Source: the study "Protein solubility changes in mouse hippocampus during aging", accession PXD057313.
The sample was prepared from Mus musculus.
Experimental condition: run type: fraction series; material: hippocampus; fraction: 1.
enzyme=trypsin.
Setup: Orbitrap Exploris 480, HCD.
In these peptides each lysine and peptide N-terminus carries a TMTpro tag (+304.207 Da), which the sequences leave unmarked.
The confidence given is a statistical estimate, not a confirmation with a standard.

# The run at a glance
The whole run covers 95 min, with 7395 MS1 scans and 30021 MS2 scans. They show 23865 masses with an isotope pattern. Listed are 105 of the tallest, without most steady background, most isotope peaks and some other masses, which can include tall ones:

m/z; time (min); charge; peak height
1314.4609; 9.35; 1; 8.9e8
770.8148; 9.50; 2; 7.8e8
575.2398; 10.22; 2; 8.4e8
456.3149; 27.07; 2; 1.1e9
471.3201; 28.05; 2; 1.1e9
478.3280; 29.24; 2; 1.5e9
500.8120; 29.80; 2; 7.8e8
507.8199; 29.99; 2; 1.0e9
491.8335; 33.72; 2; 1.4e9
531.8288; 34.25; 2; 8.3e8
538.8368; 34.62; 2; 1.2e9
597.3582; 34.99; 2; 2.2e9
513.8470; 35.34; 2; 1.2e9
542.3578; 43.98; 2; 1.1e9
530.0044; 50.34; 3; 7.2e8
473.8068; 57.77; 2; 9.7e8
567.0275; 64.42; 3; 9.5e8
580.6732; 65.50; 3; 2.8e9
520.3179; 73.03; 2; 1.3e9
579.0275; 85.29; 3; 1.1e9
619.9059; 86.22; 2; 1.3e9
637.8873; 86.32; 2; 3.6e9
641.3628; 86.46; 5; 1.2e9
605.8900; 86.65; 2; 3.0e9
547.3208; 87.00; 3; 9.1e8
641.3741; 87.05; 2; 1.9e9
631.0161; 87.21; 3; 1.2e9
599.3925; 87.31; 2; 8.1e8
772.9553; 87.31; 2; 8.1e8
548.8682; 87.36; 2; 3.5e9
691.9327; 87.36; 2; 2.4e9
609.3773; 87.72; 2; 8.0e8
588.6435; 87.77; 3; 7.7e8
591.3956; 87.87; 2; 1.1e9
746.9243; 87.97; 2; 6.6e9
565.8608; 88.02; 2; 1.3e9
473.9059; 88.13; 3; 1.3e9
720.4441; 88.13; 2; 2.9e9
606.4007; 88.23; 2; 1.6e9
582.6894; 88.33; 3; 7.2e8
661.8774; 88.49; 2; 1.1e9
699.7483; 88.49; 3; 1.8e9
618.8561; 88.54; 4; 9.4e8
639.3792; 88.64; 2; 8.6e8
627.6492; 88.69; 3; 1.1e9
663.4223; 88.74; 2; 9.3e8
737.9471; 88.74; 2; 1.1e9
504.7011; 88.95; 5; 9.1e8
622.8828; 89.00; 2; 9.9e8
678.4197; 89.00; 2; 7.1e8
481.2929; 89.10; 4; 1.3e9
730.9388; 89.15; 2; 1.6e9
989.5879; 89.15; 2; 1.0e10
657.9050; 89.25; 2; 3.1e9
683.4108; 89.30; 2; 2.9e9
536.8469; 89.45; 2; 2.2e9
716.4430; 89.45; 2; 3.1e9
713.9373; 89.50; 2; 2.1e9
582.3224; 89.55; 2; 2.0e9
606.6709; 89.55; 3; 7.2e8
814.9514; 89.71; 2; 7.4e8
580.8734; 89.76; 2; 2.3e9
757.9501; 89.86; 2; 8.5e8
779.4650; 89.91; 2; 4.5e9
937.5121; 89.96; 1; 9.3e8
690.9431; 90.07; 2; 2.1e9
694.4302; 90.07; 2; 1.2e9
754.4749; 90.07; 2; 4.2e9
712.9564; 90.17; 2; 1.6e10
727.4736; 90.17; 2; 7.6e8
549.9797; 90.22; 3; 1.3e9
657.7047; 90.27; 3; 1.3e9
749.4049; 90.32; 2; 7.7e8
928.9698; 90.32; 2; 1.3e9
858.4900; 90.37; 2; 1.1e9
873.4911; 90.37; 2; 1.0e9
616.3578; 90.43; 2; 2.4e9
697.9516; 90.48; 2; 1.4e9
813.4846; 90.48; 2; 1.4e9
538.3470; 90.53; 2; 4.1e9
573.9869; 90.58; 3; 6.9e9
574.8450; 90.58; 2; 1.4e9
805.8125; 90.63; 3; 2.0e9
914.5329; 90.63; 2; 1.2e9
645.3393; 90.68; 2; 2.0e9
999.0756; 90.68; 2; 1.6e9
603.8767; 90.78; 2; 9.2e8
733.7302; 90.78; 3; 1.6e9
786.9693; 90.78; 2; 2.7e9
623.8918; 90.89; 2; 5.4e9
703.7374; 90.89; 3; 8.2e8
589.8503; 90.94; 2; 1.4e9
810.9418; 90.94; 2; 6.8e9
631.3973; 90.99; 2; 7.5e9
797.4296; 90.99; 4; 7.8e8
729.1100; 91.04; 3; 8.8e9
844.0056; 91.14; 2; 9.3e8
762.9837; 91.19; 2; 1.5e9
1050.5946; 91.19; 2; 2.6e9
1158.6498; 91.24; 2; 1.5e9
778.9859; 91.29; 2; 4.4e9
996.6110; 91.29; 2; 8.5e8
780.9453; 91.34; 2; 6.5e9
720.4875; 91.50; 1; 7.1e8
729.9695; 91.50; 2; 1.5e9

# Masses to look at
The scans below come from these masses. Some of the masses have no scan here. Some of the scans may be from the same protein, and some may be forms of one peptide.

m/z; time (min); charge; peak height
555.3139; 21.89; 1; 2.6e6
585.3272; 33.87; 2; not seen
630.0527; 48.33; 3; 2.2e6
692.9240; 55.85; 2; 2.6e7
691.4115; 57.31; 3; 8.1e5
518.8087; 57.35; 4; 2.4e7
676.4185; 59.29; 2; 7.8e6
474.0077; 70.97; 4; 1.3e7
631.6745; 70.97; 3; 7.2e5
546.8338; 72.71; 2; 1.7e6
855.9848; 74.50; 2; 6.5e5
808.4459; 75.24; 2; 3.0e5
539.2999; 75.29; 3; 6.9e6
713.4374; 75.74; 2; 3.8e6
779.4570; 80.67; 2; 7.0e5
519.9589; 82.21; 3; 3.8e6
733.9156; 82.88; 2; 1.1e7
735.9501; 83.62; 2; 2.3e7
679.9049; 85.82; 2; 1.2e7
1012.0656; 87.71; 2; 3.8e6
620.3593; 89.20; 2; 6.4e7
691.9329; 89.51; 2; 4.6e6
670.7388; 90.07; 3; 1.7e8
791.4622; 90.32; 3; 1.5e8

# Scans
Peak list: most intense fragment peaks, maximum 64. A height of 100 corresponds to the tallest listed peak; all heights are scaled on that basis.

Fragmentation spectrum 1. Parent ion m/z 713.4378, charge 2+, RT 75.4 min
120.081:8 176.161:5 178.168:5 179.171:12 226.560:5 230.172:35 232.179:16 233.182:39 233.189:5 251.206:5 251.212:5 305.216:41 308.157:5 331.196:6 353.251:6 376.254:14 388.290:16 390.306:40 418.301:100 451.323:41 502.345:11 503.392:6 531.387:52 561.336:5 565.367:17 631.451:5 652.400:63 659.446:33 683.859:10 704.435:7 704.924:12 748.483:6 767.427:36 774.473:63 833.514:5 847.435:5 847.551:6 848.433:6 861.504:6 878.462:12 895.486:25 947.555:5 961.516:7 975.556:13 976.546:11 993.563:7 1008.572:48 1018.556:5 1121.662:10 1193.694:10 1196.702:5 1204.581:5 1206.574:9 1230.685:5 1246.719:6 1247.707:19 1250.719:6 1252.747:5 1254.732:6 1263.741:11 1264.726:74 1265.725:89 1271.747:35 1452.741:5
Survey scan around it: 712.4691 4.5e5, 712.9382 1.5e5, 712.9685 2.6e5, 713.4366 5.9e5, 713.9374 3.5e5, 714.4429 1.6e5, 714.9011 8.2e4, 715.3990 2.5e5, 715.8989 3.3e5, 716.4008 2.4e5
Peptide matches:
  IIQDSNK 0.99
From: Dedicator of cytokinesis protein 10 (Dock10, Q8BZN6)
Annotation:
120.081 8 unknown
176.161 5 unknown
178.168 5 unknown
179.171 12 unknown
226.560 5 unknown
230.172 35 unknown
232.179 16 unknown
233.182 39 unknown
233.189 5 unknown
251.206 5 unknown
251.212 5 unknown
305.216 41 intact tag
308.157 5 unknown
331.196 6 unknown
353.251 6 unknown
376.254 14 unknown
388.290 16 unknown
390.306 40 a1
418.301 100 b1
451.323 41 y1
502.345 11 unknown
503.392 6 a2
531.387 52 b2
561.336 5 unknown
565.367 17 y2
631.451 5 a3
652.400 63 y3
659.446 33 b3
683.859 10 unknown
704.435 7 precursor-H2O²⁺
704.924 12 precursor-NH3²⁺
748.483 6 unknown
767.427 36 y4
774.473 63 b4
833.514 5 a5
847.435 5 unknown
847.551 6 unknown
848.433 6 unknown
861.504 6 b5
878.462 12 y5-NH3
895.486 25 y5
947.555 5 a6
961.516 7 unknown
975.556 13 b6
976.546 11 unknown
993.563 7 unknown
1008.572 48 y6
1018.556 5 unknown
1121.662 10 unknown
1193.694 10 unknown
1196.702 5 unknown
1204.581 5 unknown
1206.574 9 unknown
1230.685 5 unknown
1246.719 6 unknown
1247.707 19 unknown
1250.719 6 unknown
1252.747 5 unknown
1254.732 6 unknown
1263.741 11 unknown
1264.726 74 unknown
1265.725 89 unknown
1271.747 35 unknown
1452.741 5 unknown

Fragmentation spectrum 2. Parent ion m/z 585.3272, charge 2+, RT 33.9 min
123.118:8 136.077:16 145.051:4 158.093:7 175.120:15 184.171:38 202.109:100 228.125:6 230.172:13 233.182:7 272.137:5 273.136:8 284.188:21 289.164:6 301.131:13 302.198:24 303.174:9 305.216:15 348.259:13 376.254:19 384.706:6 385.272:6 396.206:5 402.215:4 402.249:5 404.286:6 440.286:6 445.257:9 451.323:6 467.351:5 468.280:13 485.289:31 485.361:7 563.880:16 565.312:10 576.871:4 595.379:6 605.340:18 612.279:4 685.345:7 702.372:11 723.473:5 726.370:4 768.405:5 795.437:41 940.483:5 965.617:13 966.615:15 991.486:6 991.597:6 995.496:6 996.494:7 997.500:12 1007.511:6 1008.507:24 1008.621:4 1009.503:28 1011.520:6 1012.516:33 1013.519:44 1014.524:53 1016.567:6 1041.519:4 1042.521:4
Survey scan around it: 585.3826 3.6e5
Peptide matches:
  YHYLGGR 0.90
From: NAD(P)H-hydrate epimerase (Naxe, Q8K4Z3)
Annotation:
123.118 8 unknown
136.077 16 Y immonium
145.051 4 unknown
158.093 7 y1-NH3
175.120 15 y1
184.171 38 unknown
202.109 100 unknown
228.125 6 unknown
230.172 13 unknown
233.182 7 unknown
272.137 5 y3-NH3
273.136 8 unknown
284.188 21 unknown
289.164 6 y3
301.131 13 unknown
302.198 24 unknown
303.174 9 unknown
305.216 15 intact tag
348.259 13 unknown
376.254 19 unknown
384.706 6 unknown
385.272 6 unknown
396.206 5 unknown
402.215 4 unknown
402.249 5 y4
404.286 6 unknown
440.286 6 a1
445.257 9 unknown
451.323 6 unknown
467.351 5 unknown
468.280 13 b1
485.289 31 unknown
485.361 7 unknown
563.880 16 unknown
565.312 10 y5
576.871 4 unknown
595.379 6 unknown
605.340 18 b2
612.279 4 unknown
685.345 7 y6-NH3
702.372 11 y6
723.473 5 unknown
726.370 4 unknown
768.405 5 b3
795.437 41 unknown
940.483 5 unknown
965.617 13 unknown
966.615 15 unknown
991.486 6 unknown
991.597 6 unknown
995.496 6 unknown
996.494 7 unknown
997.500 12 unknown
1007.511 6 unknown
1008.507 24 unknown
1008.621 4 unknown
1009.503 28 unknown
1011.520 6 unknown
1012.516 33 unknown
1013.519 44 unknown
1014.524 53 unknown
1016.567 6 unknown
1041.519 4 unknown
1042.521 4 unknown

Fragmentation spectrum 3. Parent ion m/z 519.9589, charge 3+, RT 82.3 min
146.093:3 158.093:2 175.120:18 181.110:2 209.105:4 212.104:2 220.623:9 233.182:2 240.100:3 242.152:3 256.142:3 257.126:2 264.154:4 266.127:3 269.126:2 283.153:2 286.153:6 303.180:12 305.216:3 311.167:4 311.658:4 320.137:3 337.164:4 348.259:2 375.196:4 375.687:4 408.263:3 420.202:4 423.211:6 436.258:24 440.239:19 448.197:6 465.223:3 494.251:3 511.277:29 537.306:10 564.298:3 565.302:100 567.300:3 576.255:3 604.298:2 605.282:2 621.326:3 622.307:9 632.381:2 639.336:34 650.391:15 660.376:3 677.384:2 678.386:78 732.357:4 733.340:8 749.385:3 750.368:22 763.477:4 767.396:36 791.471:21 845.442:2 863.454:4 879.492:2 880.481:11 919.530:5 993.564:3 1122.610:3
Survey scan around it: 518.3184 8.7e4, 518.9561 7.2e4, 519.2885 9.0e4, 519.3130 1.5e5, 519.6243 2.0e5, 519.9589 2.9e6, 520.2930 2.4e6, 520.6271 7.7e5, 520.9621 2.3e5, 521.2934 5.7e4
Peptide matches:
  MELLQQAHQR 0.99
From: Janus kinase and microtubule interacting protein 2 (Jakmip2, D3YXK0)
Annotation:
146.093 3 unknown
158.093 2 y1-NH3
175.120 18 y1
181.110 2 int AH-CO
209.105 4 int AH
212.104 2 unknown
220.623 9 y3²⁺
233.182 2 unknown
240.100 3 unknown
242.152 3 int LQ
256.142 3 y4²⁺
257.126 2 int QQ
264.154 4 unknown
266.127 3 int HQ
269.126 2 unknown
283.153 2 unknown
286.153 6 y2-NH3
303.180 12 y2
305.216 3 intact tag
311.167 4 unknown
311.658 4 y5-NH3²⁺
320.137 3 unknown
337.164 4 int QAH
348.259 2 unknown
375.196 4 unknown
375.687 4 y6-NH3²⁺
408.263 3 a1
420.202 4 unknown
423.211 6 y3-NH3
436.258 24 b1
440.239 19 y3
448.197 6 unknown
465.223 3 int QQAH
494.251 3 y4-NH3
511.277 29 y4
537.306 10 a2
564.298 3 unknown
565.302 100 b2
567.300 3 unknown
576.255 3 unknown
604.298 2 unknown
605.282 2 unknown
621.326 3 unknown
622.307 9 y5-NH3
632.381 2 unknown
639.336 34 y5
650.391 15 a3
660.376 3 b3-H2O
677.384 2 unknown
678.386 78 b3
732.357 4 unknown
733.340 8 unknown
749.385 3 unknown
750.368 22 y6-NH3
763.477 4 a4
767.396 36 y6
791.471 21 b4
845.442 2 unknown
863.454 4 y7-NH3
879.492 2 unknown
880.481 11 y7
919.530 5 b5
993.564 3 y8
1122.610 3 y9

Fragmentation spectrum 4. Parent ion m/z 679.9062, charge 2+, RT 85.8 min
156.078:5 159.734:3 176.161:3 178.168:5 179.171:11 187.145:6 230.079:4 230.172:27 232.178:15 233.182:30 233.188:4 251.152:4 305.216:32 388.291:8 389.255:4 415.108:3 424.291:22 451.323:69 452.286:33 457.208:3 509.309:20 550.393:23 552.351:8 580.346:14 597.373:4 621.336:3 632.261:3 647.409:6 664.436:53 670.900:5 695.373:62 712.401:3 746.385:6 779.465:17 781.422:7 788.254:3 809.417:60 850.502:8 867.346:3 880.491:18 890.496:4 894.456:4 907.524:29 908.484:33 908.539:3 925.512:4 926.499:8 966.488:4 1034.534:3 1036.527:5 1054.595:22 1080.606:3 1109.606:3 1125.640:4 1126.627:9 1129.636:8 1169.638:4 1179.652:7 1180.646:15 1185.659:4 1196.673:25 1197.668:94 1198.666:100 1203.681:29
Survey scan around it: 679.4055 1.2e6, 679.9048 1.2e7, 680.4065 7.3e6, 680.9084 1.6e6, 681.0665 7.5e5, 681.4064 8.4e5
Peptide matches:
  FGADNVK 0.99
From: Dedicator of cytokinesis protein 10 (Dock10, Q8BZN6)
Annotation:
156.078 5 unknown
159.734 3 unknown
176.161 3 unknown
178.168 5 unknown
179.171 11 unknown
187.145 6 unknown
230.079 4 int DN
230.172 27 unknown
232.178 15 unknown
233.182 30 unknown
233.188 4 unknown
251.152 4 unknown
305.216 32 intact tag
388.291 8 unknown
389.255 4 unknown
415.108 3 unknown
424.291 22 a1
451.323 69 y1
452.286 33 b1
457.208 3 unknown
509.309 20 b2
550.393 23 y2
552.351 8 a3
580.346 14 b3
597.373 4 unknown
621.336 3 unknown
632.261 3 unknown
647.409 6 y3-NH3
664.436 53 y3
670.900 5 precursor-H2O²⁺
695.373 62 b4
712.401 3 unknown
746.385 6 unknown
779.465 17 y4
781.422 7 a5
788.254 3 unknown
809.417 60 b5
850.502 8 y5
867.346 3 unknown
880.491 18 a6
890.496 4 y6-NH3
894.456 4 unknown
907.524 29 y6
908.484 33 b6
908.539 3 unknown
925.512 4 unknown
926.499 8 unknown
966.488 4 unknown
1034.534 3 unknown
1036.527 5 unknown
1054.595 22 unknown
1080.606 3 unknown
1109.606 3 unknown
1125.640 4 unknown
1126.627 9 unknown
1129.636 8 unknown
1169.638 4 unknown
1179.652 7 unknown
1180.646 15 unknown
1185.659 4 unknown
1196.673 25 unknown
1197.668 94 unknown
1198.666 100 unknown
1203.681 29 unknown

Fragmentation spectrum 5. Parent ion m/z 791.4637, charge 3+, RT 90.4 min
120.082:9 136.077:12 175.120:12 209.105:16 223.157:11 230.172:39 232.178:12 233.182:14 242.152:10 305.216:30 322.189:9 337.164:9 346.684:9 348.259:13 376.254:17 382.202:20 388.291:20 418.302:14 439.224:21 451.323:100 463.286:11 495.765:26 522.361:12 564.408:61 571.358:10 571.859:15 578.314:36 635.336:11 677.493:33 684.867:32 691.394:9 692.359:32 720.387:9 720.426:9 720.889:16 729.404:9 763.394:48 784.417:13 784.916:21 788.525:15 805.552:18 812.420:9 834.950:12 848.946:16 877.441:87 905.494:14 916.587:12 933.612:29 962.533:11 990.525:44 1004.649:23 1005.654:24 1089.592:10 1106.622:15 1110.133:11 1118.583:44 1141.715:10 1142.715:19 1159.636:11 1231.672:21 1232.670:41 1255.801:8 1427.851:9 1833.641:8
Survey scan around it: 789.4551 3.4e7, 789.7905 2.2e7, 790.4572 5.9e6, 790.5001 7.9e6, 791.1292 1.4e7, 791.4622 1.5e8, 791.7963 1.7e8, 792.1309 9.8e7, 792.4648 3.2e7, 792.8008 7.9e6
Peptide matches:
  ASDGGANIQLHAQQLLK 0.99
From: Serine/threonine-protein kinase SIK3 (Sik3, Q6P4S6)
Annotation:
120.082 9 unknown
136.077 12 unknown
175.120 12 unknown
209.105 16 int HA
223.157 11 unknown
230.172 39 unknown
232.178 12 unknown
233.182 14 unknown
242.152 10 int IQ
305.216 30 intact tag
322.189 9 int LHA
337.164 9 int HAQ
346.684 9 unknown
348.259 13 a1
376.254 17 b1
382.202 20 unknown
388.291 20 unknown
418.302 14 unknown
439.224 21 unknown
451.323 100 y1
463.286 11 b2
495.765 26 unknown
522.361 12 unknown
564.408 61 y2
571.358 10 y7²⁺
571.859 15 unknown
578.314 36 b3
635.336 11 b4
677.493 33 y3
684.867 32 b11²⁺
691.394 9 unknown
692.359 32 b5
720.387 9 b12²⁺
720.426 9 unknown
720.889 16 b12²⁺ isotope
729.404 9 unknown
763.394 48 b6
784.417 13 b13²⁺
784.916 21 b13²⁺ isotope
788.525 15 y4-NH3
805.552 18 y4
812.420 9 unknown
834.950 12 unknown
848.946 16 unknown
877.441 87 b7
905.494 14 unknown
916.587 12 y5-NH3
933.612 29 y5
962.533 11 a8
990.525 44 b8
1004.649 23 y6
1005.654 24 y6 isotope
1089.592 10 unknown
1106.622 15 unknown
1110.133 11 unknown
1118.583 44 b9
1141.715 10 y7
1142.715 19 unknown
1159.636 11 unknown
1231.672 21 b10
1232.670 41 unknown
1255.801 8 unknown
1427.851 9 unknown
1833.641 8 unknown

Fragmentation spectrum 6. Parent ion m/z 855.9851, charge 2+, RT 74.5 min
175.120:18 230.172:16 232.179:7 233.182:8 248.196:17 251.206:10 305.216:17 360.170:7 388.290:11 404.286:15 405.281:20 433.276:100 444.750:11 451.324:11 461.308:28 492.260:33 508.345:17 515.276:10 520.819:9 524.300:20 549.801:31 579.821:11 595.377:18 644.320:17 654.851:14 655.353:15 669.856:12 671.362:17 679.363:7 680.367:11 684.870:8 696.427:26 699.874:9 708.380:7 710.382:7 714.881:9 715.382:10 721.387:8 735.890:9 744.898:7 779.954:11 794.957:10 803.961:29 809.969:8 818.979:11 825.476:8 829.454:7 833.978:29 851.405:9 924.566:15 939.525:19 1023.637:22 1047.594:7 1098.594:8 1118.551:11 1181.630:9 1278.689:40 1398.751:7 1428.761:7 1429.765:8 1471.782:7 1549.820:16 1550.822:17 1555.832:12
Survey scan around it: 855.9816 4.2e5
Peptide matches:
  QPNQGWTSGK 0.99
From: Trinucleotide repeat-containing gene 6B protein (Tnrc6b, Q8BKI2)
Annotation:
175.120 18 unknown
230.172 16 unknown
232.179 7 unknown
233.182 8 unknown
248.196 17 unknown
251.206 10 unknown
305.216 17 intact tag
360.170 7 unknown
388.290 11 unknown
404.286 15 unknown
405.281 20 a1
433.276 100 b1
444.750 11 unknown
451.324 11 y1
461.308 28 unknown
492.260 33 unknown
508.345 17 y2
515.276 10 unknown
520.819 9 unknown
524.300 20 unknown
549.801 31 unknown
579.821 11 unknown
595.377 18 y3
644.320 17 unknown
654.851 14 unknown
655.353 15 unknown
669.856 12 unknown
671.362 17 unknown
679.363 7 unknown
680.367 11 unknown
684.870 8 unknown
696.427 26 y4
699.874 9 unknown
708.380 7 unknown
710.382 7 unknown
714.881 9 unknown
715.382 10 unknown
721.387 8 unknown
735.890 9 unknown
744.898 7 unknown
779.954 11 unknown
794.957 10 unknown
803.961 29 unknown
809.969 8 unknown
818.979 11 unknown
825.476 8 unknown
829.454 7 b5
833.978 29 unknown
851.405 9 unknown
924.566 15 unknown
939.525 19 y6
1023.637 22 unknown
1047.594 7 unknown
1098.594 8 unknown
1118.551 11 unknown
1181.630 9 y8
1278.689 40 y9
1398.751 7 unknown
1428.761 7 unknown
1429.765 8 unknown
1471.782 7 unknown
1549.820 16 unknown
1550.822 17 unknown
1555.832 12 unknown

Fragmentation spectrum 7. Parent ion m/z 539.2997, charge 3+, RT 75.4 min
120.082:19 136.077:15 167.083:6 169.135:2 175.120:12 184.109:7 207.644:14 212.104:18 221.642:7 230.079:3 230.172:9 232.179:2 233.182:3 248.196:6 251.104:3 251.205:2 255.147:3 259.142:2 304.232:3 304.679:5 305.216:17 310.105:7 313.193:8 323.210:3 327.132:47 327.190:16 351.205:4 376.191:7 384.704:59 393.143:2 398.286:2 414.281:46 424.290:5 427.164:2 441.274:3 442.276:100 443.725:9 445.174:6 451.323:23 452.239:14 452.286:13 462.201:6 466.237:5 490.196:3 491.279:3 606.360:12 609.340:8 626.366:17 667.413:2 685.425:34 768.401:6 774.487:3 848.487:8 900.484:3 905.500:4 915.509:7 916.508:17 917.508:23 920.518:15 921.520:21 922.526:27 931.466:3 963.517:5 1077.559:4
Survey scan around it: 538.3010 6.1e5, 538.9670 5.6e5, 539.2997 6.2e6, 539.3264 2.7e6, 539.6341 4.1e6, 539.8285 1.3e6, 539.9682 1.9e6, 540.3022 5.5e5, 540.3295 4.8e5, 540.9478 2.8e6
Peptide matches:
  HPNDYFSK 0.99
From: [Pyruvate dehydrogenase [acetyl-transferring]]-phosphatase 1, mitochondrial (Pdp1, Q3UV70)
Annotation:
120.082 19 F immonium
136.077 15 Y immonium
167.083 6 unknown
169.135 2 unknown
175.120 12 unknown
184.109 7 int PN-CO
207.644 14 unknown
212.104 18 int PN
221.642 7 b1²⁺
230.079 3 int ND
230.172 9 unknown
232.179 2 unknown
233.182 3 unknown
248.196 6 unknown
251.104 3 unknown
251.205 2 unknown
255.147 3 unknown
259.142 2 unknown
304.232 3 unknown
304.679 5 unknown
305.216 17 intact tag
310.105 7 unknown
313.193 8 unknown
323.210 3 unknown
327.132 47 int PND
327.190 16 b3²⁺
351.205 4 unknown
376.191 7 b4-NH3²⁺
384.704 59 b4²⁺
393.143 2 int NDY
398.286 2 unknown
414.281 46 a1
424.290 5 unknown
427.164 2 unknown
441.274 3 unknown
442.276 100 b1
443.725 9 unknown
445.174 6 unknown
451.323 23 y1
452.239 14 unknown
452.286 13 unknown
462.201 6 unknown
466.237 5 b5²⁺
490.196 3 int PNDY
491.279 3 unknown
606.360 12 unknown
609.340 8 unknown
626.366 17 unknown
667.413 2 y3-H2O
685.425 34 y3
768.401 6 b4
774.487 3 unknown
848.487 8 y4
900.484 3 unknown
905.500 4 unknown
915.509 7 unknown
916.508 17 unknown
917.508 23 unknown
920.518 15 unknown
921.520 21 unknown
922.526 27 unknown
931.466 3 b5
963.517 5 y5
1077.559 4 y6

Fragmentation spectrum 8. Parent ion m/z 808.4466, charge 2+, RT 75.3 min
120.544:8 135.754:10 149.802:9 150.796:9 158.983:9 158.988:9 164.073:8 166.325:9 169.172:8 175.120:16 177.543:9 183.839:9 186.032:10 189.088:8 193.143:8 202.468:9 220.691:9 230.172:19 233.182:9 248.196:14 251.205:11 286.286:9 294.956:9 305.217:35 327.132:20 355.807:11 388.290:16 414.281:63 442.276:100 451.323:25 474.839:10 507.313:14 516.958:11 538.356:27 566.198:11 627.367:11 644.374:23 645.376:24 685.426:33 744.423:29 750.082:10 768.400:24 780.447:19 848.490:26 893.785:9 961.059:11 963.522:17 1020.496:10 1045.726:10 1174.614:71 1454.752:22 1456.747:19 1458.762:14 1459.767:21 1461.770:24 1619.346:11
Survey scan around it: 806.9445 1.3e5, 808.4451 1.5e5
Same neutral mass as scan 7, at another charge and at about the same time. Shared peaks include that scan's b1, b4, y1, y3, y4 and y5.
Peptide matches:
  HPNDYFSK 0.99
From: [Pyruvate dehydrogenase [acetyl-transferring]]-phosphatase 1, mitochondrial (Pdp1, Q3UV70)
Annotation:
120.544 8 unknown
135.754 10 unknown
149.802 9 unknown
150.796 9 unknown
158.983 9 unknown
158.988 9 unknown
164.073 8 unknown
166.325 9 unknown
169.172 8 unknown
175.120 16 unknown
177.543 9 unknown
183.839 9 unknown
186.032 10 unknown
189.088 8 unknown
193.143 8 unknown
202.468 9 unknown
220.691 9 unknown
230.172 19 unknown
233.182 9 unknown
248.196 14 unknown
251.205 11 unknown
286.286 9 unknown
294.956 9 unknown
305.217 35 intact tag
327.132 20 int PND
355.807 11 unknown
388.290 16 unknown
414.281 63 a1
442.276 100 b1
451.323 25 y1
474.839 10 unknown
507.313 14 unknown
516.958 11 unknown
538.356 27 y2
566.198 11 unknown
627.367 11 unknown
644.374 23 unknown
645.376 24 unknown
685.426 33 y3
744.423 29 unknown
750.082 10 unknown
768.400 24 b4
780.447 19 unknown
848.490 26 y4
893.785 9 unknown
961.059 11 unknown
963.522 17 y5
1020.496 10 unknown
1045.726 10 unknown
1174.614 71 y7
1454.752 22 unknown
1456.747 19 unknown
1458.762 14 unknown
1459.767 21 unknown
1461.770 24 unknown
1619.346 11 unknown

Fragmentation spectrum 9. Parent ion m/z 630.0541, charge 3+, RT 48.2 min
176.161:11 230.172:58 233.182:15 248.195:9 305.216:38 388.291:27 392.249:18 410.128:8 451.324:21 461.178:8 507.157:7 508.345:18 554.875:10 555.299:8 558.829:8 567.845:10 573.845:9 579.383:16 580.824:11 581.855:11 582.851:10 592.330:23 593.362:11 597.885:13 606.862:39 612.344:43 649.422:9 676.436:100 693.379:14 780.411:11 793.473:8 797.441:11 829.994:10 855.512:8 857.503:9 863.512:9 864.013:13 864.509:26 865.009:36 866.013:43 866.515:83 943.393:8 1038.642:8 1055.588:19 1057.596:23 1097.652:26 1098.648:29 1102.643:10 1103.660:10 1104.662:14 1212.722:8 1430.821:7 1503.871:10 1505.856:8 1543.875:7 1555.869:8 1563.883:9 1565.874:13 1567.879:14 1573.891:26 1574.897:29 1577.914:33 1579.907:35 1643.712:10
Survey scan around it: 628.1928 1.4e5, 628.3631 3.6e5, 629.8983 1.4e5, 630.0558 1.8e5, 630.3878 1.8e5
Peptide matches:
  SAETSKPAGK 0.99
From: Myosin light chain kinase, smooth muscle (Mylk, Q6PDN3)
Annotation:
176.161 11 unknown
230.172 58 unknown
233.182 15 unknown
248.195 9 unknown
305.216 38 intact tag
388.291 27 unknown
392.249 18 b1
410.128 8 unknown
451.324 21 y1
461.178 8 unknown
507.157 7 unknown
508.345 18 y2
554.875 10 y5²⁺
555.299 8 unknown
558.829 8 unknown
567.845 10 unknown
573.845 9 unknown
579.383 16 y3
580.824 11 unknown
581.855 11 unknown
582.851 10 unknown
592.330 23 b3
593.362 11 unknown
597.885 13 unknown
606.862 39 b6²⁺
612.344 43 unknown
649.422 9 unknown
676.436 100 y4
693.379 14 b4
780.411 11 b5
793.473 8 unknown
797.441 11 unknown
829.994 10 unknown
855.512 8 unknown
857.503 9 unknown
863.512 9 unknown
864.013 13 unknown
864.509 26 unknown
865.009 36 unknown
866.013 43 unknown
866.515 83 unknown
943.393 8 unknown
1038.642 8 unknown
1055.588 19 unknown
1057.596 23 unknown
1097.652 26 unknown
1098.648 29 unknown
1102.643 10 unknown
1103.660 10 unknown
1104.662 14 unknown
1212.722 8 b6
1430.821 7 unknown
1503.871 10 unknown
1505.856 8 unknown
1543.875 7 unknown
1555.869 8 unknown
1563.883 9 unknown
1565.874 13 unknown
1567.879 14 unknown
1573.891 26 unknown
1574.897 29 unknown
1577.914 33 unknown
1579.907 35 unknown
1643.712 10 unknown

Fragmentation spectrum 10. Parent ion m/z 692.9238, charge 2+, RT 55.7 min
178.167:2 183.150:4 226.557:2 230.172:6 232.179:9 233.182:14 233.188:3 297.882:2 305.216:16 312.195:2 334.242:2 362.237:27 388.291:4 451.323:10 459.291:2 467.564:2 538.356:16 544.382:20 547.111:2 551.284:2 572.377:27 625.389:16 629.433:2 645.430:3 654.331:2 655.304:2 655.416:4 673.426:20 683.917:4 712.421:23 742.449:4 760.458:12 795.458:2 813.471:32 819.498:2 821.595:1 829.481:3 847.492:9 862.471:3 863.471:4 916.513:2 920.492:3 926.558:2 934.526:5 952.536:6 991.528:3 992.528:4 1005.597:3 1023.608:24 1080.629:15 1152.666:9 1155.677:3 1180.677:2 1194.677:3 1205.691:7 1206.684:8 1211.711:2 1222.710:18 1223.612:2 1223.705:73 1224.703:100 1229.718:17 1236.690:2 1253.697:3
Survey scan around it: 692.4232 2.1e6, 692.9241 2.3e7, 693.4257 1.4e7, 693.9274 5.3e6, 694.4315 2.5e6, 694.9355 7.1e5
Peptide matches:
  GPITSSSK 0.99
From: Sickle tail protein (Skt, A2AQ25)
Annotation:
178.167 2 unknown
183.150 4 unknown
226.557 2 unknown
230.172 6 unknown
232.179 9 unknown
233.182 14 unknown
233.188 3 unknown
297.882 2 unknown
305.216 16 intact tag
312.195 2 int PIT
334.242 2 a1
362.237 27 b1
388.291 4 unknown
451.323 10 y1
459.291 2 b2
467.564 2 unknown
538.356 16 y2
544.382 20 a3
547.111 2 unknown
551.284 2 unknown
572.377 27 b3
625.389 16 y3
629.433 2 unknown
645.430 3 a4
654.331 2 unknown
655.304 2 unknown
655.416 4 b4-H2O
673.426 20 b4
683.917 4 precursor-H2O²⁺
712.421 23 y4
742.449 4 b5-H2O
760.458 12 b5
795.458 2 y5-H2O
813.471 32 y5
819.498 2 a6
821.595 1 unknown
829.481 3 b6-H2O
847.492 9 b6
862.471 3 unknown
863.471 4 unknown
916.513 2 b7-H2O
920.492 3 unknown
926.558 2 y6
934.526 5 b7
952.536 6 unknown
991.528 3 unknown
992.528 4 unknown
1005.597 3 y7-H2O
1023.608 24 y7
1080.629 15 unknown
1152.666 9 unknown
1155.677 3 unknown
1180.677 2 unknown
1194.677 3 unknown
1205.691 7 unknown
1206.684 8 unknown
1211.711 2 unknown
1222.710 18 unknown
1223.612 2 unknown
1223.705 73 unknown
1224.703 100 unknown
1229.718 17 unknown
1236.690 2 unknown
1253.697 3 unknown

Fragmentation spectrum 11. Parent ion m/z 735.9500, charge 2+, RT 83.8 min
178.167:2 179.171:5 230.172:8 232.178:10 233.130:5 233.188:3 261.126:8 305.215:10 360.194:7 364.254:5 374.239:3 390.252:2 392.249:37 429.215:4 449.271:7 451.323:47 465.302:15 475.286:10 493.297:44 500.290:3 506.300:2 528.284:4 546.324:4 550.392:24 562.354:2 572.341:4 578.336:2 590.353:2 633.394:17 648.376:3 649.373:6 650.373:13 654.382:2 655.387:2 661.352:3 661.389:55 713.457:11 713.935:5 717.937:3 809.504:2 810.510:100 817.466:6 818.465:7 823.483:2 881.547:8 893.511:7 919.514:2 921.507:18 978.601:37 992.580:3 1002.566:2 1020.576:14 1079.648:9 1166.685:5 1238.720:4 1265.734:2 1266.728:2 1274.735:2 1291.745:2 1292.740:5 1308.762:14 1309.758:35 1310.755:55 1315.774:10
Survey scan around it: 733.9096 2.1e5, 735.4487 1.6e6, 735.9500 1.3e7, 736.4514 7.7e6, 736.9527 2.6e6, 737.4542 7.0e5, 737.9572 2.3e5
Peptide matches:
  STPAPYVK 0.99
From: Isoform 6 of Regulating synaptic membrane exocytosis protein 1 (Rims1, Q99NE5-6) (or a close relative)
Annotation:
178.167 2 unknown
179.171 5 unknown
230.172 8 unknown
232.178 10 unknown
233.130 5 int PY-CO
233.188 3 unknown
261.126 8 int PY
305.215 10 intact tag
360.194 7 int PYV
364.254 5 a1
374.239 3 unknown
390.252 2 unknown
392.249 37 b1
429.215 4 int PAPY
449.271 7 unknown
451.323 47 y1
465.302 15 a2
475.286 10 b2-H2O
493.297 44 b2
500.290 3 unknown
506.300 2 unknown
528.284 4 int PAPYV
546.324 4 unknown
550.392 24 y2
562.354 2 a3
572.341 4 b3-H2O
578.336 2 unknown
590.353 2 b3
633.394 17 a4
648.376 3 unknown
649.373 6 unknown
650.373 13 unknown
654.382 2 unknown
655.387 2 unknown
661.352 3 unknown
661.389 55 b4
713.457 11 y3
713.935 5 unknown
717.937 3 unknown
809.504 2 unknown
810.510 100 y4
817.466 6 unknown
818.465 7 unknown
823.483 2 unknown
881.547 8 y5
893.511 7 a6
919.514 2 unknown
921.507 18 b6
978.601 37 y6
992.580 3 a7
1002.566 2 b7-H2O
1020.576 14 b7
1079.648 9 y7
1166.685 5 unknown
1238.720 4 unknown
1265.734 2 unknown
1266.728 2 unknown
1274.735 2 unknown
1291.745 2 unknown
1292.740 5 unknown
1308.762 14 unknown
1309.758 35 unknown
1310.755 55 unknown
1315.774 10 unknown

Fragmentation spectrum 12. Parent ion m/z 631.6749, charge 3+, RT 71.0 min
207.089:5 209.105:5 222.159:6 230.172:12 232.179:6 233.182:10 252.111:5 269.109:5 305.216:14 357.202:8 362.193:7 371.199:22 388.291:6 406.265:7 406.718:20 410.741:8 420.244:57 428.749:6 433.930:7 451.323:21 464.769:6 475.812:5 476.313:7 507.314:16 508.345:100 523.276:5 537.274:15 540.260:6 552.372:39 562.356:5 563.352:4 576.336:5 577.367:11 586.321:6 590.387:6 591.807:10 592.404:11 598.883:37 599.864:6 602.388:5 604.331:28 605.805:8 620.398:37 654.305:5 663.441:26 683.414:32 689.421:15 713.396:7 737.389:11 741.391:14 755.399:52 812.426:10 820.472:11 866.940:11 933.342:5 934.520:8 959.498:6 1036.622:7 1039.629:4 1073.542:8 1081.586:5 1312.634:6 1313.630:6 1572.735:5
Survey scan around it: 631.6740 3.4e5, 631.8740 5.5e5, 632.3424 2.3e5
Peptide matches:
  DPSHAFNHMTK 0.99
From: Sickle tail protein (Skt, A2AQ25)
Annotation:
207.089 5 unknown
209.105 5 unknown
222.159 6 unknown
230.172 12 unknown
232.179 6 unknown
233.182 10 unknown
252.111 5 unknown
269.109 5 unknown
305.216 14 intact tag
357.202 8 unknown
362.193 7 b4-H2O²⁺
371.199 22 b4²⁺
388.291 6 unknown
406.265 7 unknown
406.718 20 b5²⁺
410.741 8 y4²⁺
420.244 57 b1
428.749 6 unknown
433.930 7 unknown
451.323 21 y1
464.769 6 unknown
475.812 5 unknown
476.313 7 unknown
507.314 16 unknown
508.345 100 unknown
523.276 5 unknown
537.274 15 b7²⁺
540.260 6 int PSHAF
552.372 39 y2
562.356 5 unknown
563.352 4 unknown
576.336 5 a3
577.367 11 unknown
586.321 6 b3-H2O
590.387 6 unknown
591.807 10 unknown
592.404 11 unknown
598.883 37 unknown
599.864 6 unknown
602.388 5 unknown
604.331 28 b3
605.805 8 b8²⁺
620.398 37 unknown
654.305 5 int PSHAFN
663.441 26 unknown
683.414 32 y3
689.421 15 unknown
713.396 7 a4
737.389 11 y10²⁺
741.391 14 b4
755.399 52 unknown
812.426 10 b5
820.472 11 y4
866.940 11 unknown
933.342 5 unknown
934.520 8 y5
959.498 6 b6
1036.622 7 unknown
1039.629 4 unknown
1073.542 8 b7
1081.586 5 y6
1312.634 6 unknown
1313.630 6 unknown
1572.735 5 unknown

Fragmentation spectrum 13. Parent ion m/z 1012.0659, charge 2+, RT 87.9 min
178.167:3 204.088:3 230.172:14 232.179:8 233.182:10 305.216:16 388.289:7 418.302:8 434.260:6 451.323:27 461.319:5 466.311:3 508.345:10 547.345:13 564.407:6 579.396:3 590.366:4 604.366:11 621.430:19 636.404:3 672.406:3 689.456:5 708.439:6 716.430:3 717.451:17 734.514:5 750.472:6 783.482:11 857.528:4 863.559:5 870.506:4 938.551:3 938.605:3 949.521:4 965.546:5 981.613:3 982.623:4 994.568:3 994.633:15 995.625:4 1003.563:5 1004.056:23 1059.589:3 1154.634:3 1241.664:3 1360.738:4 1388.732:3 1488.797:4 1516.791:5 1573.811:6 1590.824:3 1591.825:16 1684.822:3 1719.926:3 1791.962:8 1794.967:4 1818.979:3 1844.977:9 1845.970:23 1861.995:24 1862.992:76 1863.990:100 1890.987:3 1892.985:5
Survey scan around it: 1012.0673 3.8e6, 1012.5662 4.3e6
Peptide matches:
  REVFESTSFQGK 0.90
From: F-box only protein 41 (Fbxo41, Q6NS60)
Annotation:
178.167 3 unknown
204.088 3 unknown
230.172 14 unknown
232.179 8 unknown
233.182 10 unknown
305.216 16 intact tag
388.289 7 unknown
418.302 8 unknown
434.260 6 unknown
451.323 27 y1
461.319 5 b1
466.311 3 unknown
508.345 10 y2
547.345 13 unknown
564.407 6 unknown
579.396 3 unknown
590.366 4 b2
604.366 11 unknown
621.430 19 unknown
636.404 3 y3
672.406 3 b3-NH3
689.456 5 unknown
708.439 6 unknown
716.430 3 unknown
717.451 17 unknown
734.514 5 unknown
750.472 6 unknown
783.482 11 unknown
857.528 4 unknown
863.559 5 unknown
870.506 4 y5
938.551 3 unknown
938.605 3 unknown
949.521 4 unknown
965.546 5 b5
981.613 3 unknown
982.623 4 unknown
994.568 3 unknown
994.633 15 unknown
995.625 4 unknown
1003.563 5 unknown
1004.056 23 unknown
1059.589 3 unknown
1154.634 3 unknown
1241.664 3 unknown
1360.738 4 unknown
1388.732 3 unknown
1488.797 4 unknown
1516.791 5 unknown
1573.811 6 unknown
1590.824 3 unknown
1591.825 16 unknown
1684.822 3 unknown
1719.926 3 unknown
1791.962 8 unknown
1794.967 4 unknown
1818.979 3 unknown
1844.977 9 unknown
1845.970 23 unknown
1861.995 24 unknown
1862.992 76 unknown
1863.990 100 unknown
1890.987 3 unknown
1892.985 5 unknown

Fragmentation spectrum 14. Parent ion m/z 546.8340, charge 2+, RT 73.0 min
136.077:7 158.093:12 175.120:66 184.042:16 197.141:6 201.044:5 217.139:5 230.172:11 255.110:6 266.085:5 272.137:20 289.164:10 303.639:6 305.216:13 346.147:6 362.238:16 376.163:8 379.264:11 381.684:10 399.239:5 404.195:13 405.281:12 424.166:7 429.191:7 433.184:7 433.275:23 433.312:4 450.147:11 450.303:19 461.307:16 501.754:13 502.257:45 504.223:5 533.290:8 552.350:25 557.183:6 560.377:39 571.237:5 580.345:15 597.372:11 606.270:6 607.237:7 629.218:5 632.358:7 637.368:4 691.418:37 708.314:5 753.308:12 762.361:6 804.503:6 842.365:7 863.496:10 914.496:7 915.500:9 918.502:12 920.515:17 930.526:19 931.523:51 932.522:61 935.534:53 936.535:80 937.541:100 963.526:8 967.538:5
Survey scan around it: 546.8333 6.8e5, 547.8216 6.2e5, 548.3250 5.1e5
Peptide matches:
  GVVMLNR 0.99
From: Tyrosine-protein phosphatase non-receptor type 1 (Ptpn1, P35821)
Annotation:
136.077 7 unknown
158.093 12 y1-NH3
175.120 66 y1
184.042 16 unknown
197.141 6 unknown
201.044 5 unknown
217.139 5 unknown
230.172 11 unknown
255.110 6 unknown
266.085 5 unknown
272.137 20 y2-NH3
289.164 10 y2
303.639 6 unknown
305.216 13 intact tag
346.147 6 unknown
362.238 16 b1
376.163 8 unknown
379.264 11 unknown
381.684 10 unknown
399.239 5 unknown
404.195 13 unknown
405.281 12 unknown
424.166 7 unknown
429.191 7 unknown
433.184 7 unknown
433.275 23 unknown
433.312 4 a2
450.147 11 unknown
450.303 19 unknown
461.307 16 b2
501.754 13 unknown
502.257 45 unknown
504.223 5 unknown
533.290 8 y4
552.350 25 unknown
557.183 6 unknown
560.377 39 b3
571.237 5 unknown
580.345 15 unknown
597.372 11 unknown
606.270 6 unknown
607.237 7 unknown
629.218 5 unknown
632.358 7 y5
637.368 4 unknown
691.418 37 b4
708.314 5 unknown
753.308 12 unknown
762.361 6 unknown
804.503 6 b5
842.365 7 unknown
863.496 10 unknown
914.496 7 unknown
915.500 9 unknown
918.502 12 unknown
920.515 17 unknown
930.526 19 unknown
931.523 51 unknown
932.522 61 unknown
935.534 53 unknown
936.535 80 unknown
937.541 100 unknown
963.526 8 unknown
967.538 5 unknown

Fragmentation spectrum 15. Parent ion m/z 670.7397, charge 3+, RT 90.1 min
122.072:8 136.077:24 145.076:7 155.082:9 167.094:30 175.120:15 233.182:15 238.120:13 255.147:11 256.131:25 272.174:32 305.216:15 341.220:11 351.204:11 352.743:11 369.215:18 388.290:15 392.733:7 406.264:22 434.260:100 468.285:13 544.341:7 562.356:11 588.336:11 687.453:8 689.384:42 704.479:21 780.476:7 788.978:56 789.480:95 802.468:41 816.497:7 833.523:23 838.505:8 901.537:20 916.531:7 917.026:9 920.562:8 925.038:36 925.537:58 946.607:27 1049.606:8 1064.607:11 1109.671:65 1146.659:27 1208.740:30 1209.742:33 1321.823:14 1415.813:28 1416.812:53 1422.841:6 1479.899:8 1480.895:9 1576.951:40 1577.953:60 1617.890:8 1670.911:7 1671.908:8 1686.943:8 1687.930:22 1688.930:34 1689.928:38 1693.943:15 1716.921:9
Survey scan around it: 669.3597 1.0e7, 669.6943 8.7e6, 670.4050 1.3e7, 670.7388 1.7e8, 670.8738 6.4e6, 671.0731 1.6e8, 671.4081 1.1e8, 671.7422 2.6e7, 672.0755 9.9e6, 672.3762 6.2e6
Peptide matches:
  EPGTLVYIEKPR 0.99
From: Sickle tail protein (Skt, A2AQ25)
Annotation:
122.072 8 unknown
136.077 24 Y immonium
145.076 7 unknown
155.082 9 int PG
167.094 30 unknown
175.120 15 y1
233.182 15 unknown
238.120 13 int PGT-H2O
255.147 11 y2-NH3
256.131 25 int PGT
272.174 32 y2
305.216 15 intact tag
341.220 11 unknown
351.204 11 unknown
352.743 11 y3²⁺
369.215 18 int PGTL
388.290 15 unknown
392.733 7 unknown
406.264 22 a1
434.260 100 b1
468.285 13 int PGTLV
544.341 7 int EK-H2O
562.356 11 int EK
588.336 11 b3
687.453 8 y3-NH3
689.384 42 b4
704.479 21 y3
780.476 7 unknown
788.978 56 y11²⁺
789.480 95 y11²⁺ isotope
802.468 41 b5
816.497 7 y4-NH3
833.523 23 y4
838.505 8 int YIEK
901.537 20 b6
916.531 7 unknown
917.026 9 unknown
920.562 8 unknown
925.038 36 unknown
925.537 58 unknown
946.607 27 y5
1049.606 8 unknown
1064.607 11 b7
1109.671 65 y6
1146.659 27 unknown
1208.740 30 y7
1209.742 33 y7 isotope
1321.823 14 y8
1415.813 28 unknown
1416.812 53 unknown
1422.841 6 unknown
1479.899 8 y10
1480.895 9 y10 isotope
1576.951 40 y11
1577.953 60 y11 isotope
1617.890 8 unknown
1670.911 7 unknown
1671.908 8 unknown
1686.943 8 unknown
1687.930 22 unknown
1688.930 34 unknown
1689.928 38 unknown
1693.943 15 unknown
1716.921 9 unknown

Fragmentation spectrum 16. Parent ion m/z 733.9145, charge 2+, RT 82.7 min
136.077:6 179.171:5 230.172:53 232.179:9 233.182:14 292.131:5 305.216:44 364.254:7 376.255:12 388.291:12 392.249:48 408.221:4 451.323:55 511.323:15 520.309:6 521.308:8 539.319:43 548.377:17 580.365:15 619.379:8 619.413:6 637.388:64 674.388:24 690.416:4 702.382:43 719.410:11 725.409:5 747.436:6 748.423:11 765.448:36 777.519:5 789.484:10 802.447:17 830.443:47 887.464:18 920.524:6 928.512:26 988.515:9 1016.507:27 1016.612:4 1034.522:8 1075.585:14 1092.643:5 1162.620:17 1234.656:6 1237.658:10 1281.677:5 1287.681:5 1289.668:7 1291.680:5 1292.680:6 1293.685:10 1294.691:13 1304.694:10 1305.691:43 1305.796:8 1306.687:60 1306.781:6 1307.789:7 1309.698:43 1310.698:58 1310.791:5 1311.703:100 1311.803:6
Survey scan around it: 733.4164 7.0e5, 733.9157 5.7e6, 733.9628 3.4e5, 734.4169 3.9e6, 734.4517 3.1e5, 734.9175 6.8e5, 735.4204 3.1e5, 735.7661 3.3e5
Peptide matches:
  SFYQGEK 0.99
From: Lysocardiolipin acyltransferase 1 (Lclat1, Q3UN02)
Annotation:
136.077 6 Y immonium
179.171 5 unknown
230.172 53 unknown
232.179 9 unknown
233.182 14 unknown
292.131 5 int YQ
305.216 44 intact tag
364.254 7 a1
376.255 12 unknown
388.291 12 unknown
392.249 48 b1
408.221 4 unknown
451.323 55 y1
511.323 15 a2
520.309 6 unknown
521.308 8 b2-H2O
539.319 43 b2
548.377 17 unknown
580.365 15 y2
619.379 8 y3-H2O
619.413 6 unknown
637.388 64 y3
674.388 24 a3
690.416 4 unknown
702.382 43 b3
719.410 11 unknown
725.409 5 unknown
747.436 6 y4-H2O
748.423 11 y4-NH3
765.448 36 y4
777.519 5 unknown
789.484 10 unknown
802.447 17 a4
830.443 47 b4
887.464 18 b5
920.524 6 unknown
928.512 26 y5
988.515 9 a6
1016.507 27 b6
1016.612 4 unknown
1034.522 8 unknown
1075.585 14 y6
1092.643 5 unknown
1162.620 17 unknown
1234.656 6 unknown
1237.658 10 unknown
1281.677 5 unknown
1287.681 5 unknown
1289.668 7 unknown
1291.680 5 unknown
1292.680 6 unknown
1293.685 10 unknown
1294.691 13 unknown
1304.694 10 unknown
1305.691 43 unknown
1305.796 8 unknown
1306.687 60 unknown
1306.781 6 unknown
1307.789 7 unknown
1309.698 43 unknown
1310.698 58 unknown
1310.791 5 unknown
1311.703 100 unknown
1311.803 6 unknown

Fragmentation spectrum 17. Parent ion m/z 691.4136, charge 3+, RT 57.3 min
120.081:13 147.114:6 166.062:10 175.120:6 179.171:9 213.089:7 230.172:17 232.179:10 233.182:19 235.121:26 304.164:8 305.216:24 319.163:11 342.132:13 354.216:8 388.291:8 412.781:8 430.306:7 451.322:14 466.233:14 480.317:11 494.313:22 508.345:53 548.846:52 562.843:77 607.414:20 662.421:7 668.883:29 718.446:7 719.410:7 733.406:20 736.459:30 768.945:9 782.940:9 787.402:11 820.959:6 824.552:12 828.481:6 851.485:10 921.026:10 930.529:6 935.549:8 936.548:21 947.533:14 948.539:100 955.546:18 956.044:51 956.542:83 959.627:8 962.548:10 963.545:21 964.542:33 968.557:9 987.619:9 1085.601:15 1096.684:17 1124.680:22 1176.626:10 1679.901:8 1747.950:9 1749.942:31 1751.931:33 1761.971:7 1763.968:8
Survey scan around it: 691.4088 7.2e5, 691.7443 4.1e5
Peptide matches:
  SKYHPDEVGK 0.90
From: Serrate RNA effector molecule homolog (Srrt, Q99MR6)
Annotation:
120.081 13 unknown
147.114 6 unknown
166.062 10 unknown
175.120 6 unknown
179.171 9 unknown
213.089 7 unknown
230.172 17 unknown
232.179 10 unknown
233.182 19 unknown
235.121 26 unknown
304.164 8 unknown
305.216 24 intact tag
319.163 11 unknown
342.132 13 int PDE
354.216 8 unknown
388.291 8 unknown
412.781 8 b2²⁺
430.306 7 unknown
451.322 14 y1
466.233 14 unknown
480.317 11 unknown
494.313 22 b3²⁺
508.345 53 y2
548.846 52 unknown
562.843 77 b4²⁺
607.414 20 y3
662.421 7 unknown
668.883 29 b6²⁺
718.446 7 y4-H2O
719.410 7 unknown
733.406 20 b7²⁺
736.459 30 y4
768.945 9 unknown
782.940 9 b8²⁺
787.402 11 unknown
820.959 6 unknown
824.552 12 b2
828.481 6 unknown
851.485 10 y5
921.026 10 unknown
930.529 6 y6-H2O
935.549 8 unknown
936.548 21 unknown
947.533 14 unknown
948.539 100 y6
955.546 18 unknown
956.044 51 unknown
956.542 83 unknown
959.627 8 a3
962.548 10 unknown
963.545 21 unknown
964.542 33 unknown
968.557 9 unknown
987.619 9 b3
1085.601 15 y7
1096.684 17 a4
1124.680 22 b4
1176.626 10 unknown
1679.901 8 unknown
1747.950 9 unknown
1749.942 31 unknown
1751.931 33 unknown
1761.971 7 unknown
1763.968 8 unknown

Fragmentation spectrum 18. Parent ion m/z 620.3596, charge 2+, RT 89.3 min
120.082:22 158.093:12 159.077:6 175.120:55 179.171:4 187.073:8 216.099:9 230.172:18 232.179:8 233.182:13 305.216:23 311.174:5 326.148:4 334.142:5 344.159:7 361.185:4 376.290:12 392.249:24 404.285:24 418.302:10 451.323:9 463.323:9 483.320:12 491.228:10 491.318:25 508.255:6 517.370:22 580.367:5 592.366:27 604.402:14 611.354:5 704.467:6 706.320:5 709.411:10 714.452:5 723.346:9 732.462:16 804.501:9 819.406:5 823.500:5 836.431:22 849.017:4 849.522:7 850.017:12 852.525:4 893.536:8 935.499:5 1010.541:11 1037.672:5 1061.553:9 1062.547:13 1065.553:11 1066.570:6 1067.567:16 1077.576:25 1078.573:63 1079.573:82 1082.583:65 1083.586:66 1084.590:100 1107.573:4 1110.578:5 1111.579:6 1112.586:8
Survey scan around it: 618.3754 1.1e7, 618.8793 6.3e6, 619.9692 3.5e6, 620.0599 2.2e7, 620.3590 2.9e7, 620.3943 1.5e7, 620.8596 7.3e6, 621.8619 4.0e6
Peptide matches:
  VLSQFGER 0.99
From: Nischarin (Nisch, Q80TM9)
Annotation:
120.082 22 F immonium
158.093 12 y1-NH3
159.077 6 unknown
175.120 55 y1
179.171 4 unknown
187.073 8 unknown
216.099 9 unknown
230.172 18 unknown
232.179 8 unknown
233.182 13 unknown
305.216 23 intact tag
311.174 5 unknown
326.148 4 unknown
334.142 5 int FGE
344.159 7 y3-NH3
361.185 4 y3
376.290 12 a1
392.249 24 unknown
404.285 24 b1
418.302 10 unknown
451.323 9 unknown
463.323 9 unknown
483.320 12 unknown
491.228 10 y4-NH3
491.318 25 unknown
508.255 6 y4
517.370 22 b2
580.367 5 unknown
592.366 27 unknown
604.402 14 b3
611.354 5 precursor-H2O²⁺
704.467 6 a4
706.320 5 y6-NH3
709.411 10 unknown
714.452 5 b4-H2O
723.346 9 y6
732.462 16 b4
804.501 9 unknown
819.406 5 y7-NH3
823.500 5 unknown
836.431 22 y7
849.017 4 unknown
849.522 7 unknown
850.017 12 unknown
852.525 4 unknown
893.536 8 unknown
935.499 5 unknown
1010.541 11 unknown
1037.672 5 unknown
1061.553 9 unknown
1062.547 13 unknown
1065.553 11 unknown
1066.570 6 unknown
1067.567 16 unknown
1077.576 25 unknown
1078.573 63 unknown
1079.573 82 unknown
1082.583 65 unknown
1083.586 66 unknown
1084.590 100 unknown
1107.573 4 unknown
1110.578 5 unknown
1111.579 6 unknown
1112.586 8 unknown

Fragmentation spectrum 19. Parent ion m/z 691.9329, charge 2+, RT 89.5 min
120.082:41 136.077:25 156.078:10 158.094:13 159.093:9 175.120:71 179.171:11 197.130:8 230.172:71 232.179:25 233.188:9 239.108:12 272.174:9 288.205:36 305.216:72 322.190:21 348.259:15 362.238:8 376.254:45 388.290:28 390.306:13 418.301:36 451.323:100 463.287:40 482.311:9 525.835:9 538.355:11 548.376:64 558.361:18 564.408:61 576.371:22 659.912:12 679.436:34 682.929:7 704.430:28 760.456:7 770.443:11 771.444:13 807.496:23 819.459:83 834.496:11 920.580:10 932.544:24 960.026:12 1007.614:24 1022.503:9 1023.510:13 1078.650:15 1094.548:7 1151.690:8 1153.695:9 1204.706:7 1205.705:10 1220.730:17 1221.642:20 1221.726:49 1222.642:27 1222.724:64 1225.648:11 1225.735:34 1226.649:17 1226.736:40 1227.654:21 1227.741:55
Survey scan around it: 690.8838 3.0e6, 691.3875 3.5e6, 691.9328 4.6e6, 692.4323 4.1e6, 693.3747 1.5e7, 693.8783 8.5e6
Peptide matches:
  ASLQDLK 0.99
From: Nischarin (Nisch, Q80TM9)
Annotation:
120.082 41 unknown
136.077 25 unknown
156.078 10 unknown
158.094 13 unknown
159.093 9 unknown
175.120 71 unknown
179.171 11 unknown
197.130 8 unknown
230.172 71 unknown
232.179 25 unknown
233.188 9 unknown
239.108 12 unknown
272.174 9 unknown
288.205 36 unknown
305.216 72 intact tag
322.190 21 unknown
348.259 15 a1
362.238 8 unknown
376.254 45 b1
388.290 28 unknown
390.306 13 unknown
418.301 36 unknown
451.323 100 y1
463.287 40 b2
482.311 9 unknown
525.835 9 unknown
538.355 11 unknown
548.376 64 a3
558.361 18 b3-H2O
564.408 61 y2
576.371 22 b3
659.912 12 unknown
679.436 34 y3
682.929 7 precursor-H2O²⁺
704.430 28 b4
760.456 7 unknown
770.443 11 unknown
771.444 13 unknown
807.496 23 y4
819.459 83 b5
834.496 11 unknown
920.580 10 y5
932.544 24 b6
960.026 12 unknown
1007.614 24 y6
1022.503 9 unknown
1023.510 13 unknown
1078.650 15 unknown
1094.548 7 unknown
1151.690 8 unknown
1153.695 9 unknown
1204.706 7 unknown
1205.705 10 unknown
1220.730 17 unknown
1221.642 20 unknown
1221.726 49 unknown
1222.642 27 unknown
1222.724 64 unknown
1225.648 11 unknown
1225.735 34 unknown
1226.649 17 unknown
1226.736 40 unknown
1227.654 21 unknown
1227.741 55 unknown

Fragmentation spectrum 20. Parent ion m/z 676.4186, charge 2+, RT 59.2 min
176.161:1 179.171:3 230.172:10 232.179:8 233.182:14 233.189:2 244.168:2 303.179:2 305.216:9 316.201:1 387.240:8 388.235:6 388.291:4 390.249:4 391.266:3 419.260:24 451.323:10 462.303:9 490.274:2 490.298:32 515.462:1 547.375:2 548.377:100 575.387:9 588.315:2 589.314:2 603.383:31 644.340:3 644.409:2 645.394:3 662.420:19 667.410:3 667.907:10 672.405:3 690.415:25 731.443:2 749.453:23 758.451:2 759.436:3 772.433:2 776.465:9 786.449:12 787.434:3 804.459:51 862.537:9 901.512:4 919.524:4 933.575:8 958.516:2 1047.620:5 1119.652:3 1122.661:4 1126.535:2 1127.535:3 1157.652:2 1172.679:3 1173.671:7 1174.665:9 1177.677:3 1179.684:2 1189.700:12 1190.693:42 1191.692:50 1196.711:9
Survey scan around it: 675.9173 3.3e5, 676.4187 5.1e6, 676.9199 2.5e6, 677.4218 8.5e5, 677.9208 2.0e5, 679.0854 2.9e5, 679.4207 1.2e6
Peptide matches:
  NALSNPK 0.99
From: Dedicator of cytokinesis protein 10 (Dock10, Q8BZN6)
Annotation:
176.161 1 unknown
179.171 3 unknown
230.172 10 unknown
232.179 8 unknown
233.182 14 unknown
233.189 2 unknown
244.168 2 unknown
303.179 2 unknown
305.216 9 intact tag
316.201 1 unknown
387.240 8 unknown
388.235 6 unknown
388.291 4 unknown
390.249 4 unknown
391.266 3 a1
419.260 24 b1
451.323 10 y1
462.303 9 a2
490.274 2 unknown
490.298 32 b2
515.462 1 unknown
547.375 2 unknown
548.377 100 y2
575.387 9 a3
588.315 2 unknown
589.314 2 unknown
603.383 31 b3
644.340 3 unknown
644.409 2 y3-H2O
645.394 3 y3-NH3
662.420 19 y3
667.410 3 precursor-H2O²⁺
667.907 10 precursor-NH3²⁺
672.405 3 b4-H2O
690.415 25 b4
731.443 2 y4-H2O
749.453 23 y4
758.451 2 unknown
759.436 3 unknown
772.433 2 unknown
776.465 9 a5
786.449 12 b5-H2O
787.434 3 b5-NH3
804.459 51 b5
862.537 9 y5
901.512 4 b6
919.524 4 unknown
933.575 8 y6
958.516 2 unknown
1047.620 5 unknown
1119.652 3 unknown
1122.661 4 unknown
1126.535 2 unknown
1127.535 3 unknown
1157.652 2 unknown
1172.679 3 unknown
1173.671 7 unknown
1174.665 9 unknown
1177.677 3 unknown
1179.684 2 unknown
1189.700 12 unknown
1190.693 42 unknown
1191.692 50 unknown
1196.711 9 unknown

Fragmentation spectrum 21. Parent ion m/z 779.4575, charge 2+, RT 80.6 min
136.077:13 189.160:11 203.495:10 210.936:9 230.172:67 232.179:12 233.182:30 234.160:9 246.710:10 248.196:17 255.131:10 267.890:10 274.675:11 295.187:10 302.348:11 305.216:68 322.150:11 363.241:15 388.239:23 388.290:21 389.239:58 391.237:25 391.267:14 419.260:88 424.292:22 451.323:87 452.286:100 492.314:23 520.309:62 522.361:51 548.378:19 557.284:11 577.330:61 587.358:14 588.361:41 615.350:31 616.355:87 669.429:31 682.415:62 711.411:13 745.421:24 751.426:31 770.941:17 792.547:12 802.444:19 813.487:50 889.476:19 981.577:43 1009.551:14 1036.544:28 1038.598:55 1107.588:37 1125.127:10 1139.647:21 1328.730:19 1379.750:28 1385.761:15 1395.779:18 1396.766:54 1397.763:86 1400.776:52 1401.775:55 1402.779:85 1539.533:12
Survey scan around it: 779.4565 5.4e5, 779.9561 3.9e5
Peptide matches:
  NTGPAGSFAK 0.99
From: Dynein axonemal assembly factor 9 (Dnaaf9, Q7TT23)
Annotation:
136.077 13 unknown
189.160 11 unknown
203.495 10 unknown
210.936 9 unknown
230.172 67 unknown
232.179 12 unknown
233.182 30 unknown
234.160 9 unknown
246.710 10 unknown
248.196 17 unknown
255.131 10 unknown
267.890 10 unknown
274.675 11 unknown
295.187 10 unknown
302.348 11 unknown
305.216 68 intact tag
322.150 11 unknown
363.241 15 unknown
388.239 23 unknown
388.290 21 unknown
389.239 58 unknown
391.237 25 unknown
391.267 14 a1
419.260 88 b1
424.292 22 unknown
451.323 87 y1
452.286 100 unknown
492.314 23 a2
520.309 62 b2
522.361 51 y2
548.378 19 unknown
557.284 11 unknown
577.330 61 b3
587.358 14 unknown
588.361 41 unknown
615.350 31 unknown
616.355 87 unknown
669.429 31 y3
682.415 62 unknown
711.411 13 unknown
745.421 24 b5
751.426 31 unknown
770.941 17 precursor-NH3²⁺
792.547 12 unknown
802.444 19 b6
813.487 50 y5
889.476 19 b7
981.577 43 y7
1009.551 14 unknown
1036.544 28 b8
1038.598 55 y8
1107.588 37 b9
1125.127 10 unknown
1139.647 21 y9
1328.730 19 unknown
1379.750 28 unknown
1385.761 15 unknown
1395.779 18 unknown
1396.766 54 unknown
1397.763 86 unknown
1400.776 52 unknown
1401.775 55 unknown
1402.779 85 unknown
1539.533 12 unknown

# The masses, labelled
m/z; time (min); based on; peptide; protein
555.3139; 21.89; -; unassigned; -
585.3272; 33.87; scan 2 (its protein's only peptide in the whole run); YHYLGGR; Naxe (rests on one peptide)
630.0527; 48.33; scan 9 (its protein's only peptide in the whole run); SAETSKPAGK; Mylk (rests on one peptide)
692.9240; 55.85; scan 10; GPITSSSK; Skt
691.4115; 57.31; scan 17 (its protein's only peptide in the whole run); SKYHPDEVGK; Srrt (rests on one peptide)
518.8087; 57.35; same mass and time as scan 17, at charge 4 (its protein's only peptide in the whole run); SKYHPDEVGK; Srrt (rests on one peptide)
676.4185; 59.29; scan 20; NALSNPK; Dock10
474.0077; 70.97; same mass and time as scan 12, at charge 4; DPSHAFNHMTK; Skt
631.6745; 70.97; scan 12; DPSHAFNHMTK; Skt
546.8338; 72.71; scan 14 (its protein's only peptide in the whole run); GVVMLNR; Ptpn1 (rests on one peptide)
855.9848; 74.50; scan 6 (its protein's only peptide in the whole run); QPNQGWTSGK; Tnrc6b (rests on one peptide)
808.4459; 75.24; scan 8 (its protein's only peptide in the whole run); HPNDYFSK; Pdp1 (rests on one peptide)
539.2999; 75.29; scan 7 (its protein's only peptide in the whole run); HPNDYFSK; Pdp1 (rests on one peptide)
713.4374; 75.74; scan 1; IIQDSNK; Dock10
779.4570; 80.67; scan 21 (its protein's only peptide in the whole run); NTGPAGSFAK; Dnaaf9 (rests on one peptide)
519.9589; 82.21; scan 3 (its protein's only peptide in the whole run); MELLQQAHQR; Jakmip2 (rests on one peptide)
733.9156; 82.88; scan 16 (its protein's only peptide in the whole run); SFYQGEK; Lclat1 (rests on one peptide)
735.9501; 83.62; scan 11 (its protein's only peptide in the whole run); STPAPYVK; Rims1 (or a close relative) (rests on one peptide)
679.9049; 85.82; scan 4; FGADNVK; Dock10
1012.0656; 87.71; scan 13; REVFESTSFQGK; Fbxo41
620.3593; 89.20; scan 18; VLSQFGER; Nisch
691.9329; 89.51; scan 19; ASLQDLK; Nisch
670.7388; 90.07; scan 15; EPGTLVYIEKPR; Skt
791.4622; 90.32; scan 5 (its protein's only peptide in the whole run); ASDGGANIQLHAQQLLK; Sik3 (rests on one peptide)

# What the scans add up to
- Scans 1, 4 and 20: 3 peptides of Dedicator of cytokinesis protein 10 (Dock10, Q8BZN6). These scans cover residues 1448-1454 and 1921-1934 of its 2187 residues.
- Scans 10, 12 and 15: 3 peptides of Sickle tail protein (Skt, A2AQ25). These scans cover residues 265-275, 514-525 and 584-591 of its 1946 residues.
- Scans 18 and 19: 2 peptides of Nischarin (Nisch, Q80TM9). These scans cover residues 426-433 and 1003-1009 of its 1593 residues.